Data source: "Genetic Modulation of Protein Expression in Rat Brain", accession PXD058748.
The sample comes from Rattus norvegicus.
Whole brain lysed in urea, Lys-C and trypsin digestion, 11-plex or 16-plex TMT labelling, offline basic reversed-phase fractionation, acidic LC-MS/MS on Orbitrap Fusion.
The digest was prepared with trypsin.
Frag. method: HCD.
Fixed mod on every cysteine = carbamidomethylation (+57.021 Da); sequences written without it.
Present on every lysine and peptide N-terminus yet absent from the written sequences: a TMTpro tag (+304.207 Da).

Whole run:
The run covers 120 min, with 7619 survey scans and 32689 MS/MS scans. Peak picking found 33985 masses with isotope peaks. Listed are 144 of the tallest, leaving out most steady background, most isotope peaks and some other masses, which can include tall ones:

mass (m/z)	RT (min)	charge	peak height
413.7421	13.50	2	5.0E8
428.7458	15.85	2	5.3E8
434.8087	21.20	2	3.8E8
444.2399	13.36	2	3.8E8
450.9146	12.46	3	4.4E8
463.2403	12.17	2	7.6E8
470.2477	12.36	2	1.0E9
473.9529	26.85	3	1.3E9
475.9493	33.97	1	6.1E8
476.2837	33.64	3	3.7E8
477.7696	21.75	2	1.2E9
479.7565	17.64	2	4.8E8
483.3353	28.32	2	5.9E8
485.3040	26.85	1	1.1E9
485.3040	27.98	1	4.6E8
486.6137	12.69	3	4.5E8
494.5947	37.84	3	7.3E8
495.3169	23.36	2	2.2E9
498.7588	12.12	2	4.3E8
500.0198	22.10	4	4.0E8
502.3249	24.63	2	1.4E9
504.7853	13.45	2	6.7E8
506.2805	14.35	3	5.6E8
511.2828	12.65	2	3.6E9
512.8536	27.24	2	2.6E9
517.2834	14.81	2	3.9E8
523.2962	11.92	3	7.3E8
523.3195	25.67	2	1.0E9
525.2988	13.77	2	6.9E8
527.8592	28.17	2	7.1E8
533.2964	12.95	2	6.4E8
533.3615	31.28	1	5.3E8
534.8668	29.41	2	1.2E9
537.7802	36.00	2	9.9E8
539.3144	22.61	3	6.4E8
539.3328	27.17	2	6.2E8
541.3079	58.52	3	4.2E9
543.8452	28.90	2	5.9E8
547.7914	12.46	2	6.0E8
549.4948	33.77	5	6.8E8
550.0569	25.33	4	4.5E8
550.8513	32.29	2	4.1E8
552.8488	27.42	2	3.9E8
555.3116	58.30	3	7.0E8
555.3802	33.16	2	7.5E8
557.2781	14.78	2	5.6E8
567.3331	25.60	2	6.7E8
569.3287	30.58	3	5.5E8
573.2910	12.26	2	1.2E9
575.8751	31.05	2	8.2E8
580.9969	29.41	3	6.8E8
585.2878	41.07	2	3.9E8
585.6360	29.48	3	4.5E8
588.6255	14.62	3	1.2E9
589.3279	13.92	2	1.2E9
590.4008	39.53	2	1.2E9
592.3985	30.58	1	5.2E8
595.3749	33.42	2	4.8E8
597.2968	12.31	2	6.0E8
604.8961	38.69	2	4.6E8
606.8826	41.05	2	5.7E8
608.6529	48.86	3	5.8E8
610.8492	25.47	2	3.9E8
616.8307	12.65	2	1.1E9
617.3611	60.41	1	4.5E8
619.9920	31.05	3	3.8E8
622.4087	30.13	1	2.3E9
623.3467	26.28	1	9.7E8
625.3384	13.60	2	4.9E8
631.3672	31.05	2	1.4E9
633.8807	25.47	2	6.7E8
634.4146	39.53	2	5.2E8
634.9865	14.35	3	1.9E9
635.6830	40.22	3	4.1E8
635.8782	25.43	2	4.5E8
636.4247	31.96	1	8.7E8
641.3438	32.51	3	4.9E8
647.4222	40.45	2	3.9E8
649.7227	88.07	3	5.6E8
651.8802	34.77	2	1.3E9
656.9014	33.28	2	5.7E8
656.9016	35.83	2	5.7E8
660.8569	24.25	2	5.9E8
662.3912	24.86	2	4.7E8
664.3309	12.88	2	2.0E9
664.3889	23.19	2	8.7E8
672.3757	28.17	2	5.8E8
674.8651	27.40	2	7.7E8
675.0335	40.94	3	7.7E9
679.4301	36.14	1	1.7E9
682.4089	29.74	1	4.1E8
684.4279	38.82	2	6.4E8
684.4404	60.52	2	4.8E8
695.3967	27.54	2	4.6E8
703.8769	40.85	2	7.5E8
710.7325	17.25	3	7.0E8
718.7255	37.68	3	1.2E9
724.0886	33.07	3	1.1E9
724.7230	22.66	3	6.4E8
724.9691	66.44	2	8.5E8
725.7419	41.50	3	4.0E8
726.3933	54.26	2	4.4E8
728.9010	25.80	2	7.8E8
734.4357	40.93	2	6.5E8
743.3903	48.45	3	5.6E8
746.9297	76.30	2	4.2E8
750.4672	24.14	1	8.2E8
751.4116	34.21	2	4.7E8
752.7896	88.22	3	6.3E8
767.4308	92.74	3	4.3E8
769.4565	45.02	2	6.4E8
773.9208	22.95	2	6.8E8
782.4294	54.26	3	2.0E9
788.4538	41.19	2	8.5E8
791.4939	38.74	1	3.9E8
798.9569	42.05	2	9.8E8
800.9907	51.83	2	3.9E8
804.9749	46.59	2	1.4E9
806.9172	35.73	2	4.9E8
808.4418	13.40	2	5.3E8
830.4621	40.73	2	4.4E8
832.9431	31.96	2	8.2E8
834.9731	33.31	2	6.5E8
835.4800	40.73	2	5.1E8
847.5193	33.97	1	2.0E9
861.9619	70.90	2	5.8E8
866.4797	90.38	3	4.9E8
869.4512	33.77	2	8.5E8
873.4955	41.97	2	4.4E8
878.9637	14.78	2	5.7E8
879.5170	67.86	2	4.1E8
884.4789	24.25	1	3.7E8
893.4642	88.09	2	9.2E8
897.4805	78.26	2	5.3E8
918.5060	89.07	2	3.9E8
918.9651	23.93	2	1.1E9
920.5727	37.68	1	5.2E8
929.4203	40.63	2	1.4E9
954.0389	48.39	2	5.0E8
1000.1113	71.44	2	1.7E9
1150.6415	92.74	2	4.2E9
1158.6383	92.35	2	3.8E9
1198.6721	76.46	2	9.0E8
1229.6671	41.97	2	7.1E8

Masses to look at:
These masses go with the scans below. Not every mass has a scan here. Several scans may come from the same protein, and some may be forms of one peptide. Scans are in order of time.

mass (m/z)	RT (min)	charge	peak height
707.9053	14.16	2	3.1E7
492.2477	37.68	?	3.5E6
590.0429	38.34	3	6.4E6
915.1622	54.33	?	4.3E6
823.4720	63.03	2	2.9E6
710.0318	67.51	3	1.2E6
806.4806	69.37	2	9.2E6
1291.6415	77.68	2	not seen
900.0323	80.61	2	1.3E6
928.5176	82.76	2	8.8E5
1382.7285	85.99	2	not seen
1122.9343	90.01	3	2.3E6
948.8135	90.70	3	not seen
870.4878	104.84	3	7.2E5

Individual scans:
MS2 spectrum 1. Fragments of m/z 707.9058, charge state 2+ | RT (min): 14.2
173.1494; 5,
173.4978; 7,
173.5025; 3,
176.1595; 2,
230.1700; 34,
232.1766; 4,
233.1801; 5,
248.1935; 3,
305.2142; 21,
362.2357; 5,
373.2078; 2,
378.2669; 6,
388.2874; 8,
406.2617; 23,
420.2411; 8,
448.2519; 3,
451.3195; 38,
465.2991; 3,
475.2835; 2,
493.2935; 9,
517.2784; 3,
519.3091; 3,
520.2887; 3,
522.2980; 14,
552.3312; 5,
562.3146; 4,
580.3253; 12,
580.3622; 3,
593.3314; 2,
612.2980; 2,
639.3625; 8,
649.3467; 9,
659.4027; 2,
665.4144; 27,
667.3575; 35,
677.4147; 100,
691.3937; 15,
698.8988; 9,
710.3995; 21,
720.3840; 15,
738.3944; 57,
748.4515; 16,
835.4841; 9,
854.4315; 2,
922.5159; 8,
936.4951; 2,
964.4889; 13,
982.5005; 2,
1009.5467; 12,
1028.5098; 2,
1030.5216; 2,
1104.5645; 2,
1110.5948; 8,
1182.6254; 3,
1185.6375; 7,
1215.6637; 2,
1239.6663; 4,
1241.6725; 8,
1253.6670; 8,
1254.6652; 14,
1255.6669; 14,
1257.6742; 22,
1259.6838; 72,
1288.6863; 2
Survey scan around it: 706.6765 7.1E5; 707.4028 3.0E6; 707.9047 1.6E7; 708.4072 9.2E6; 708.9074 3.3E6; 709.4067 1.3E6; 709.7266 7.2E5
Fragment assignments:
mz,ion
451.3195,y1+
580.3622,y2+
677.4147,y3+
748.4515,y4+
835.4841,y5+
922.5159,y6+
1009.5467,y7+
406.2617,b1+
493.2935,b2+
580.3253,b3+
667.3575,b4+
738.3944,b5+
964.4889,b7+
659.4027,y3-H2O+
475.2835,b2-H2O+
562.3146,b3-H2O+
649.3467,b4-H2O+
720.3840,b5-H2O+
378.2669,a1+
465.2991,a2+
552.3312,a3+
639.3625,a4+
710.3995,a5+
936.4951,a7+
698.8988,precursor-H2O++
305.2142,intact tag
Best hit: TSSSAPEK - almost certain, 99%

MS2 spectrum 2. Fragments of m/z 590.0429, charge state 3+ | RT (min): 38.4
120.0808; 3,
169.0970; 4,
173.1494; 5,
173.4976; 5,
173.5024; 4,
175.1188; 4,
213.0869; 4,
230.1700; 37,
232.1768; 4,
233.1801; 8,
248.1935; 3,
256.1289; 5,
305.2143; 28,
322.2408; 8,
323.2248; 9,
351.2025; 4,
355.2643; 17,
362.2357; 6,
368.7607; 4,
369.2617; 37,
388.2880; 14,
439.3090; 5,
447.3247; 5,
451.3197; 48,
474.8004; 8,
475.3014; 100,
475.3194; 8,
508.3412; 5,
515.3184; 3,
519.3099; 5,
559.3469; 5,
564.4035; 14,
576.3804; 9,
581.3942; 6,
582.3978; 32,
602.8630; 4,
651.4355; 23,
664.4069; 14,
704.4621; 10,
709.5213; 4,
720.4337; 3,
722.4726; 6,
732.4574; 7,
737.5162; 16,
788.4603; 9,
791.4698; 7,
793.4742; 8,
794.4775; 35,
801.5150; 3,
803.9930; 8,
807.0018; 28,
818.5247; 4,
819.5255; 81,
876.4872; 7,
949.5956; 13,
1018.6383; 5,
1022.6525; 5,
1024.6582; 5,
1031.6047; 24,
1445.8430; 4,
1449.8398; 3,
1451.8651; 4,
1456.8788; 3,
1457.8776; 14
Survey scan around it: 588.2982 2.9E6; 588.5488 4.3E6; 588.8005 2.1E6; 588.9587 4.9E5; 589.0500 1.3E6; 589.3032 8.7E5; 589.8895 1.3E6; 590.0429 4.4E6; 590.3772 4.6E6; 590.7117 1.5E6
Fragment assignments:
mz,ion
451.3197,y1+
564.4035,y2+
651.4355,y3+
722.4726,y4+
819.5255,y5+
1031.6047,y7+
737.5162,b1+
369.2617,b1++
949.5956,b3+
475.3014,b3++
559.3469,b5++
602.8630,b6++
704.4621,y4-H2O+
801.5150,y5-H2O+
515.3184,b4-NH3++
709.5213,a1+
169.0970,PA internal
213.0869,PD internal
256.1289,PAS internal
305.2143,intact tag
Best hit: KPDPASLK - almost certain, 99%

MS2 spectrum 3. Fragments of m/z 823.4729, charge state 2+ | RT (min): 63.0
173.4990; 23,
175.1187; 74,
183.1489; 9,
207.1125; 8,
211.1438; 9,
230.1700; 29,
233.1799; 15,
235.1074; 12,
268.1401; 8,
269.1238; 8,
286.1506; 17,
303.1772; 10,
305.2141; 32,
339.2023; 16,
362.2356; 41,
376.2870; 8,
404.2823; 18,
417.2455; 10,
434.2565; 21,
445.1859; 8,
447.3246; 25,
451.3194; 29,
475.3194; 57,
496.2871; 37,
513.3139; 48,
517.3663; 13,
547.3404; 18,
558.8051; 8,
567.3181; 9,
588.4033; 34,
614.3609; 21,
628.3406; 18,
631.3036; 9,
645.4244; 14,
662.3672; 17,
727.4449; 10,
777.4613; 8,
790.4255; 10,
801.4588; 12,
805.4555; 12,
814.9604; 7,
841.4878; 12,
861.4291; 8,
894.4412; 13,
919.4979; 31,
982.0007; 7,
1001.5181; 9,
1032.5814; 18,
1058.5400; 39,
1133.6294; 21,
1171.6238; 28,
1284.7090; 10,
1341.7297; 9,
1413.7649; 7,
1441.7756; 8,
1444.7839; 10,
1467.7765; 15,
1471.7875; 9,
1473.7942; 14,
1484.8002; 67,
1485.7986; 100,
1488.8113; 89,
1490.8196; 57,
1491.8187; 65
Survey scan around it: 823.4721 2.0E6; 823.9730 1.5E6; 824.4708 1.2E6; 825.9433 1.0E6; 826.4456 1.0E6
Fragment assignments:
mz,ion
175.1187,y1+
303.1772,y2+
513.3139,y4+
614.3609,y5+
727.4449,y6+
841.4878,y7+
1001.5181,y8+
1058.5400,y9+
1171.6238,y10+
1284.7090,y11+
362.2356,b1+
475.3194,b2+
588.4033,b3+
645.4244,b4+
805.4555,b5+
919.4979,b6+
1032.5814,b7+
1133.6294,b8+
286.1506,y2-NH3+
496.2871,y4-NH3+
447.3246,a2+
777.4613,a5+
814.9604,precursor-NH3++
339.2023,PLQ internal
445.1859,LGCN internal
305.2141,intact tag
Best hit: GLLGCNITPLQR - almost certain, 99%

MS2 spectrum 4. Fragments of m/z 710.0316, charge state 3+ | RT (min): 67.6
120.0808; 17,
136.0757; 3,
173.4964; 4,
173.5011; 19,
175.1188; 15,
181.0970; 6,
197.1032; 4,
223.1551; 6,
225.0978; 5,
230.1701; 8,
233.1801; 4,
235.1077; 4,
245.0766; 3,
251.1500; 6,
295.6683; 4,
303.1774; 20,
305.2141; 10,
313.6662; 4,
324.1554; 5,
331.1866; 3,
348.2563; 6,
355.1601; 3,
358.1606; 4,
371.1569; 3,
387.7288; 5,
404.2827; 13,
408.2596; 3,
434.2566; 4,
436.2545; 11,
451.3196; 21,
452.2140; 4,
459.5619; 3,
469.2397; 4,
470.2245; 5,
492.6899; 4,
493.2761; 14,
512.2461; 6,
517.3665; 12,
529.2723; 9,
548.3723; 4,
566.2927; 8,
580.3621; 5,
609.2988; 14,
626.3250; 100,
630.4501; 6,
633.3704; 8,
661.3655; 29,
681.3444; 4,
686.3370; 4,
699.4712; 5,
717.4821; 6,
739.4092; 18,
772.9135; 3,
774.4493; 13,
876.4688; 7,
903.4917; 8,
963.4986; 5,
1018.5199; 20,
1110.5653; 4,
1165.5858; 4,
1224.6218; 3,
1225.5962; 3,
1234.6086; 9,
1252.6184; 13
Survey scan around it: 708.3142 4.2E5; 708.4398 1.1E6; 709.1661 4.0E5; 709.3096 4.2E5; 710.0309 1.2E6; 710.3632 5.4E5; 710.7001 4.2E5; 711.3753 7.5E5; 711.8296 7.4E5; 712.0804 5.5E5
Fragment assignments:
mz,ion
175.1188,y1+
303.1774,y2+
529.2723,y4+
626.3250,y5+
313.6662,y5++
739.4092,y6+
876.4688,y7+
963.4986,y8+
1110.5653,y9+
1225.5962,y10+
436.2545,b1+
493.2761,b2+
661.3655,b4+
774.4493,b5+
903.4917,b6+
1018.5199,b7+
1165.5858,b8+
1252.6184,b9+
512.2461,y4-NH3+
609.2988,y5-NH3+
1234.6086,b9-H2O+
686.3370,b10-H2O++
408.2596,a1+
633.3704,a4+
1224.6218,a9+
197.1032,SH-CO internal
223.1551,HL-CO internal
225.0978,SH internal
235.1077,FS internal
245.0766,ED internal
251.1500,HL internal
324.1554,PPE internal
355.1601,PEQ internal
358.1606,LED internal
452.2140,PPEQ internal
120.0808,F immonium
305.2141,intact tag
Best hit: MGPALEDFSHLPPEQR - almost certain, 99%

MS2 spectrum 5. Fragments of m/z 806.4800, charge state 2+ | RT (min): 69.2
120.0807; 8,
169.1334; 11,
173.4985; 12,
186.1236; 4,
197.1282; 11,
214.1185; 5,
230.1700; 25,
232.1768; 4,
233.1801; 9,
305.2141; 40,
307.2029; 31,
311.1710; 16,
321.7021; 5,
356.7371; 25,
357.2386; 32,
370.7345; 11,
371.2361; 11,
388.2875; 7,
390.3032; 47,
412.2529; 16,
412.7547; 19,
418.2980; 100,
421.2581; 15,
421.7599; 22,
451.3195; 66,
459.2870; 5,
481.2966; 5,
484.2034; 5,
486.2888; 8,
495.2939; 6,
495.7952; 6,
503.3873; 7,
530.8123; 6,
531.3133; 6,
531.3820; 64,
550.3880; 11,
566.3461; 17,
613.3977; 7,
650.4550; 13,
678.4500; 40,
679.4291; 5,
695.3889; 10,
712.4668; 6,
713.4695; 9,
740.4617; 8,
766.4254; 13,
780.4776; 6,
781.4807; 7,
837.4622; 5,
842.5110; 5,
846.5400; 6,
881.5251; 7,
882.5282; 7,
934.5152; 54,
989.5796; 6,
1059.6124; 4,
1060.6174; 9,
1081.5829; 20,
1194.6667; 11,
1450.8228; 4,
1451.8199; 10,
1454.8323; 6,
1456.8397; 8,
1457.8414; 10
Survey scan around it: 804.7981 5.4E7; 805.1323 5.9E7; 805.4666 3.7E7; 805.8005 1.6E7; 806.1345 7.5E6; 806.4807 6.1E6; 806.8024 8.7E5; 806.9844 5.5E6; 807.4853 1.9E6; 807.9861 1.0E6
Fragment assignments:
mz,ion
451.3195,y1+
566.3461,y2+
695.3889,y3+
766.4254,y4+
837.4622,y5+
934.5152,y6+
1081.5829,y7+
1194.6667,y8+
418.2980,b1+
531.3820,b2+
678.4500,b3+
846.5400,b5+
390.3032,a1+
503.3873,a2+
650.4550,a3+
484.2034,PAAED internal
120.0807,F immonium
305.2141,intact tag
Best hit: IIFPAAEDK - almost certain, 99%

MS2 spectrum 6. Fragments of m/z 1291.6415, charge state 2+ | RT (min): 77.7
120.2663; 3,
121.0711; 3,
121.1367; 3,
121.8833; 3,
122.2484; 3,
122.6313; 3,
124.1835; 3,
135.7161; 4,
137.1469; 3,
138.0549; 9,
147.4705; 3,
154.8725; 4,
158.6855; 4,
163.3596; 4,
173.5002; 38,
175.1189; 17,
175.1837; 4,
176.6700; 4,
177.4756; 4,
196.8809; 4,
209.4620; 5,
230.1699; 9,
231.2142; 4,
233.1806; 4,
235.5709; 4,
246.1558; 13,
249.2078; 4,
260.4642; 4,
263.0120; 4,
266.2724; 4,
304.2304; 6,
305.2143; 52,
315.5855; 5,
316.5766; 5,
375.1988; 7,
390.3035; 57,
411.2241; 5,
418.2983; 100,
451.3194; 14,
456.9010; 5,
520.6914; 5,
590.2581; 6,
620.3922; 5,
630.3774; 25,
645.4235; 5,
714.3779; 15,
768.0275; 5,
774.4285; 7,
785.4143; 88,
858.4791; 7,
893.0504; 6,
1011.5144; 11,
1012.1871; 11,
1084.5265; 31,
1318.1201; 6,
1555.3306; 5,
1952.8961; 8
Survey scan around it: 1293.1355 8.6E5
Fragment assignments:
mz,ion
175.1189,y1+
246.1558,y2+
375.1988,y3+
714.3779,y6+
785.4143,y7+
1084.5265,y10+
1952.8961,y18+
418.2983,b1+
630.3774,b3+
774.4285,b5+
390.3035,a1+
411.2241,APLE internal
305.2143,intact tag
Best hit: LPDGSSFTNQFPSDAPLEEAR - highly likely, 90%

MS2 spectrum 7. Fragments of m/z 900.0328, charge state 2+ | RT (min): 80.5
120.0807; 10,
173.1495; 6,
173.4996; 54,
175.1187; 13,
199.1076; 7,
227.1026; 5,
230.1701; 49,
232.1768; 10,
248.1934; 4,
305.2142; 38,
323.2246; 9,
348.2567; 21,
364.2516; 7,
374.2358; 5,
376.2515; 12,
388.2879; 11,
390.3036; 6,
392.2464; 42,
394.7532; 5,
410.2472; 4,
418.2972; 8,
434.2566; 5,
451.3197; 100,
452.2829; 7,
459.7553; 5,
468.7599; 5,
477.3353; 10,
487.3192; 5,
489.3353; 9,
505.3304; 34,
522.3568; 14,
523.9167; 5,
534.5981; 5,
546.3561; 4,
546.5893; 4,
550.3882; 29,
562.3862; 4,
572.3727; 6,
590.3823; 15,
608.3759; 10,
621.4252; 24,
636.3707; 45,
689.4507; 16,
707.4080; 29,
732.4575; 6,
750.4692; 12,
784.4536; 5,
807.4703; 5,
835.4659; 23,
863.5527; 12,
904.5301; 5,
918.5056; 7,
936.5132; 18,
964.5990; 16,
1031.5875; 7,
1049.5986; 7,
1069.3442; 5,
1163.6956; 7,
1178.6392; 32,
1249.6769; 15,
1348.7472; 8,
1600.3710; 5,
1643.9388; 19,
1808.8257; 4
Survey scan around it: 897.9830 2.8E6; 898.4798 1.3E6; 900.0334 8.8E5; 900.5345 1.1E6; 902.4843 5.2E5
Fragment assignments:
mz,ion
451.3197,y1+
550.3882,y2+
621.4252,y3+
750.4692,y4+
863.5527,y5+
964.5990,y6+
1163.6956,y8+
392.2464,b1+
505.3304,b2+
636.3707,b3+
707.4080,b4+
835.4659,b5+
936.5132,b6+
1049.5986,b7+
1178.6392,b8+
1249.6769,b9+
1348.7472,b10+
732.4575,y4-H2O+
487.3192,b2-H2O+
918.5056,b6-H2O+
1031.5875,b7-H2O+
364.2516,a1+
477.3353,a2+
608.3759,a3+
807.4703,a5+
305.2142,intact tag
Best hit: SLMAQTLEAVK - almost certain, 99%

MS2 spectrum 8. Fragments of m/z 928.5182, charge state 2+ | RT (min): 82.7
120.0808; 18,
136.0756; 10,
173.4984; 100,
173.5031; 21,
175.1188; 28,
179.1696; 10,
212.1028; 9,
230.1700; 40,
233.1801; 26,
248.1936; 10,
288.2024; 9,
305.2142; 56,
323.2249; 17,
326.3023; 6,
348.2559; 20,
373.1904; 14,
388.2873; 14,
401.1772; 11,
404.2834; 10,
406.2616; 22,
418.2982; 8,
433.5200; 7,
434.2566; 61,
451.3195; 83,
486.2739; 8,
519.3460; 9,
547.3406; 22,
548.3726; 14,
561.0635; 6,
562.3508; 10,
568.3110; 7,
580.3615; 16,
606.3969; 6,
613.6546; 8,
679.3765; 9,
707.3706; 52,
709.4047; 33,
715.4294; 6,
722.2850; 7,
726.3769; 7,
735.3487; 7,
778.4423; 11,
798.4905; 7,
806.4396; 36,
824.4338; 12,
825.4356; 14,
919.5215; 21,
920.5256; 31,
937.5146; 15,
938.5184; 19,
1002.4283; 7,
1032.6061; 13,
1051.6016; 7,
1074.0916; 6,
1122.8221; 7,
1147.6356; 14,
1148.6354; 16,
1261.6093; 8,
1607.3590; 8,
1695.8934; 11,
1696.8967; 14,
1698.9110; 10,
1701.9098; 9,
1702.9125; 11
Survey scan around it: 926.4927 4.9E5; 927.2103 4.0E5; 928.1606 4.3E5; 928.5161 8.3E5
Fragment assignments:
mz,ion
451.3195,y1+
580.3615,y2+
709.4047,y3+
824.4338,y4+
937.5146,y5+
434.2566,b1+
547.3406,b2+
707.3706,b3+
806.4396,b4+
919.5215,b5+
1032.6061,b6+
1147.6356,b7+
562.3508,y2-H2O+
406.2616,a1+
519.3460,a2+
679.3765,a3+
778.4423,a4+
373.1904,LCV internal
486.2739,LCVL internal
305.2142,intact tag
1148.6354,b7+ isotope
Best hit: ELCVLLDEEK - almost certain, 99%

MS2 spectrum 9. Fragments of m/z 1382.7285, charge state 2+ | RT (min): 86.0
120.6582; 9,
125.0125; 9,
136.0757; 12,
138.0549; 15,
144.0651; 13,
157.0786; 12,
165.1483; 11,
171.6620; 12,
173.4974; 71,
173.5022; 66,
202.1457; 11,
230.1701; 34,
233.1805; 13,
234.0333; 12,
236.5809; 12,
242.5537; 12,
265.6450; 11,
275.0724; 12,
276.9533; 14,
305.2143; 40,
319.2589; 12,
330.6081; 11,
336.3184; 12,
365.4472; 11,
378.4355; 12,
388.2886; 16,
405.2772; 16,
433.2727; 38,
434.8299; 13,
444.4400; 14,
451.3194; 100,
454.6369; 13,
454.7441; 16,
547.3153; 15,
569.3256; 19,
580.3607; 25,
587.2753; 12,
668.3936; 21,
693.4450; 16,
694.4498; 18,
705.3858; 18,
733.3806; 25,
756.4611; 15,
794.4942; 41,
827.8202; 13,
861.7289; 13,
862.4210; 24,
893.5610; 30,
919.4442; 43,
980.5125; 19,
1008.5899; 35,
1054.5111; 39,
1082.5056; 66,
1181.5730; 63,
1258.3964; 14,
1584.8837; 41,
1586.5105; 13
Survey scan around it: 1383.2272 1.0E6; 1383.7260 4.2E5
Fragment assignments:
mz,ion
451.3194,y1+
580.3607,y2+
693.4450,y3+
794.4942,y4+
893.5610,y5+
1008.5899,y6+
433.2727,b1+
547.3153,b2+
733.3806,b4+
862.4210,b5+
919.4442,b6+
1082.5056,b7+
1181.5730,b8+
405.2772,a1+
705.3858,a4+
1054.5111,a7+
136.0757,Y immonium
305.2143,intact tag
Best hit: QNGEEGYVPTTYIDVTLEK - almost certain, 99%

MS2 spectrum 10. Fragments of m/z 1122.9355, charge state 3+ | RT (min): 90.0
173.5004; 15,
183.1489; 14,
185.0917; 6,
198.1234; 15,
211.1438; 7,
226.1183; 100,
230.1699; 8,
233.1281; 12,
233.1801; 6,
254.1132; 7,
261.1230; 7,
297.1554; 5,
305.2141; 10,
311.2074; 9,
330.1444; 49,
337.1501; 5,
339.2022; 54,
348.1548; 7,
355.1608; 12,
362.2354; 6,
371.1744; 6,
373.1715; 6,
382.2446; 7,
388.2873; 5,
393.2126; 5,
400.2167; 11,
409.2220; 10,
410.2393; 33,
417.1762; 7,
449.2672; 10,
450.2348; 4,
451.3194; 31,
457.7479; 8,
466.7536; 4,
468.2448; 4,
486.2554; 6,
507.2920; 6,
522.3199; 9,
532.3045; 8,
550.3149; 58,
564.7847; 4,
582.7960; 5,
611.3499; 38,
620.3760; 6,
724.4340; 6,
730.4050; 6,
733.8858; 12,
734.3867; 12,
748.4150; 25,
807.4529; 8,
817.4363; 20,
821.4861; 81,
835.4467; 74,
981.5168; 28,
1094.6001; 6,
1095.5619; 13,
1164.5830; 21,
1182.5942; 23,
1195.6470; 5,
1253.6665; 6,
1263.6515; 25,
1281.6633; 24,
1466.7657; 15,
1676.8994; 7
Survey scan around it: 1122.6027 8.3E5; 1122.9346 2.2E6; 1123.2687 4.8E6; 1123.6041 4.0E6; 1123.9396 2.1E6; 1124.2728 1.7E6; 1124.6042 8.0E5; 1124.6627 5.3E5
Fragment assignments:
mz,ion
451.3194,y1+
611.3499,y2+
724.4340,y3+
821.4861,y4+
981.5168,y5+
1094.6001,y6+
1195.6470,y7+
1466.7657,y10+
733.8858,y10++
1676.8994,y12+
362.2354,b1+
449.2672,b2+
550.3149,b3+
748.4150,b5+
835.4467,b6+
1095.5619,b8+
1182.5942,b9+
1281.6633,b10+
532.3045,b3-H2O+
730.4050,b5-H2O+
817.4363,b6-H2O+
1164.5830,b9-H2O+
1263.6515,b10-H2O+
522.3199,a3+
807.4529,a6+
1253.6665,a10+
183.1489,PL-CO internal
185.0917,SP internal
198.1234,PQ-CO internal
211.1438,PL internal
226.1183,PQ internal
233.1281,PY-CO internal
261.1230,PY internal
330.1444,SPY-H2O internal
339.2022,PQI internal
348.1548,SPY internal
371.1744,LCP internal
373.1715,PSST internal
410.2393,PQIA internal
486.2554,PSSTL internal
507.2920,PQIAP internal
620.3760,PQIAPL internal
305.2141,intact tag
734.3867,y10++ isotope
Best hit: GSTPTSPYSVPQIAPLPSSTLCPICK - almost certain, 99%

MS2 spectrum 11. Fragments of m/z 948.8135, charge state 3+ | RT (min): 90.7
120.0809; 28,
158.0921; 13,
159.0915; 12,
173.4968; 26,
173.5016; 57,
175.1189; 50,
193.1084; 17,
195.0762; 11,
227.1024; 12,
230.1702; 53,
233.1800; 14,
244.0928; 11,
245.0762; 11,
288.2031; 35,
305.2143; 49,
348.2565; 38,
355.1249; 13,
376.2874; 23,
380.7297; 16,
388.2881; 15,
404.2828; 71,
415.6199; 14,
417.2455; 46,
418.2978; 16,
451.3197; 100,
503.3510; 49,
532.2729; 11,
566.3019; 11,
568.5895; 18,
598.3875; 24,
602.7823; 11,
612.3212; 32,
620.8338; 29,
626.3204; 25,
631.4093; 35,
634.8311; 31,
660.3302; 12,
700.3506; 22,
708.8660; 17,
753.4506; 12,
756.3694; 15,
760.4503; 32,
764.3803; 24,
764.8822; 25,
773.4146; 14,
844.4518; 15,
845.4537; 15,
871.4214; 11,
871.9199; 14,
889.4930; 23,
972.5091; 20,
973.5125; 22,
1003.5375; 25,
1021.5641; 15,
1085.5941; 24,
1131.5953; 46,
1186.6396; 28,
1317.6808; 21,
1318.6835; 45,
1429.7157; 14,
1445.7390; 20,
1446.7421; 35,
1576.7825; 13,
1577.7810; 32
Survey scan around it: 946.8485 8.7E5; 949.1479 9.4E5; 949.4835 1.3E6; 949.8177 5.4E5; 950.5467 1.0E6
Fragment assignments:
mz,ion
175.1189,y1+
288.2031,y2+
417.2455,y3+
532.2729,y4+
660.3302,y5+
773.4146,y6+
844.4518,y7+
972.5091,y8+
1085.5941,y9+
1186.6396,y10+
1317.6808,y11+
1445.7390,y12+
1576.7825,y13+
404.2828,b1+
503.3510,b2+
631.4093,b3+
760.4503,b4+
889.4930,b5+
1003.5375,b6+
1131.5953,b7+
634.8311,b8++
700.3506,b9++
764.3803,b10++
158.0921,y1-NH3+
626.3204,b8-NH3++
871.4214,b12-H2O++
376.2874,a1+
244.0928,EN internal
245.0762,DE internal
305.2143,intact tag
764.8822,b10++ isotope
845.4537,y7+ isotope
871.9199,b12-H2O++ isotope
973.5125,y8+ isotope
1446.7421,y12+ isotope
Best hit: VVQEENQHMQMTIQALQDELR - almost certain, 99%

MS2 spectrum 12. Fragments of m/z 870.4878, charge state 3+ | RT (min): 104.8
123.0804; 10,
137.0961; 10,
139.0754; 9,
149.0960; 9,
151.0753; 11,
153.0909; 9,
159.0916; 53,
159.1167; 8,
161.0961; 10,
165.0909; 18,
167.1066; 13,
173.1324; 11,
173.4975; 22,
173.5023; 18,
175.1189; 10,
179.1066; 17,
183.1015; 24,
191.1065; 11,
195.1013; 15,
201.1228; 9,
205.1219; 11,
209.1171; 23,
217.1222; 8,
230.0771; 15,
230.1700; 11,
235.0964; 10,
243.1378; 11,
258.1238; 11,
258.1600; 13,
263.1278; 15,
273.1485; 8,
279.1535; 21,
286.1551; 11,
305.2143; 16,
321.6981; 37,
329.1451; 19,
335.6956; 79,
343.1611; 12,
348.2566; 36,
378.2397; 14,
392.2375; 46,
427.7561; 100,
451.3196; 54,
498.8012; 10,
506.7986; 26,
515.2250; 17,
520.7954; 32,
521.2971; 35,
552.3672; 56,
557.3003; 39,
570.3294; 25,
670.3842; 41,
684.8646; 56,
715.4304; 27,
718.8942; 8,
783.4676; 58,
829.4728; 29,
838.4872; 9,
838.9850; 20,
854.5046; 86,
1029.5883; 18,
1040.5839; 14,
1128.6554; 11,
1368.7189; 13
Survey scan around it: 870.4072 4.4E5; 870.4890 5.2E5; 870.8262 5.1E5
Fragment assignments:
mz,ion
451.3196,y1+
552.3672,y2+
715.4304,y3+
829.4728,y4+
1029.5883,y6+
1128.6554,y7+
557.3003,b2+
279.1535,b2++
670.3842,b3+
335.6956,b3++
783.4676,b4+
392.2375,b4++
854.5046,b5+
427.7561,b5++
1040.5839,b6+
520.7954,b6++
570.3294,b7++
1368.7189,b9+
684.8646,b9++
201.1228,SL internal
230.0771,ND internal
258.1238,AW internal
258.1600,WV-CO internal
286.1551,WV internal
329.1451,VND internal
343.1611,NDI internal
515.2250,WVND internal
159.0916,W immonium
305.2143,intact tag
521.2971,b6++ isotope
Best hit: HDIIAWVNDIVSLNYTK - almost certain, 99%

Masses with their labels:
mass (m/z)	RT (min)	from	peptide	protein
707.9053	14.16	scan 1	TSSSAPEK	Bsn
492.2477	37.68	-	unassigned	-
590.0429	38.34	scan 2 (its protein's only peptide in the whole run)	KPDPASLK	Ciapin1 (rests on one peptide)
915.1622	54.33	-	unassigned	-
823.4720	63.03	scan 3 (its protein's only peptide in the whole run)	GLLGCNITPLQR	Psmd9 (rests on one peptide)
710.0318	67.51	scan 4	MGPALEDFSHLPPEQR	Fnbp1l
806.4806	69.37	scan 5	IIFPAAEDK	Hdlbp
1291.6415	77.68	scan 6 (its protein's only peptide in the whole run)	LPDGSSFTNQFPSDAPLEEAR	Ubxn4 (rests on one peptide)
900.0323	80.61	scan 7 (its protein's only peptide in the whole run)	SLMAQTLEAVK	Mrps7 (rests on one peptide)
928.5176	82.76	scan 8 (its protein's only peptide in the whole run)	ELCVLLDEEK	Ccdc85a (rests on one peptide)
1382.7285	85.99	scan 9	QNGEEGYVPTTYIDVTLEK	Fnbp1l
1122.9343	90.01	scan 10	GSTPTSPYSVPQIAPLPSSTLCPICK	Bsn
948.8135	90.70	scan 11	VVQEENQHMQMTIQALQDELR	Erc1
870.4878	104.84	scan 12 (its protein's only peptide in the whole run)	HDIIAWVNDIVSLNYTK	Mapre2 (rests on one peptide)

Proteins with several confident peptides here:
- Scans 1 and 10: 2 peptides of Protein bassoon (Bsn, O88778). These scans cover residues 146-171 and 598-605 of its 3938 residues.
- Scans 4 and 9: 2 peptides of Formin-binding protein 1-like (Fnbp1l, Q2HWF0). These scans cover residues 388-403 and 582-600 of its 605 residues.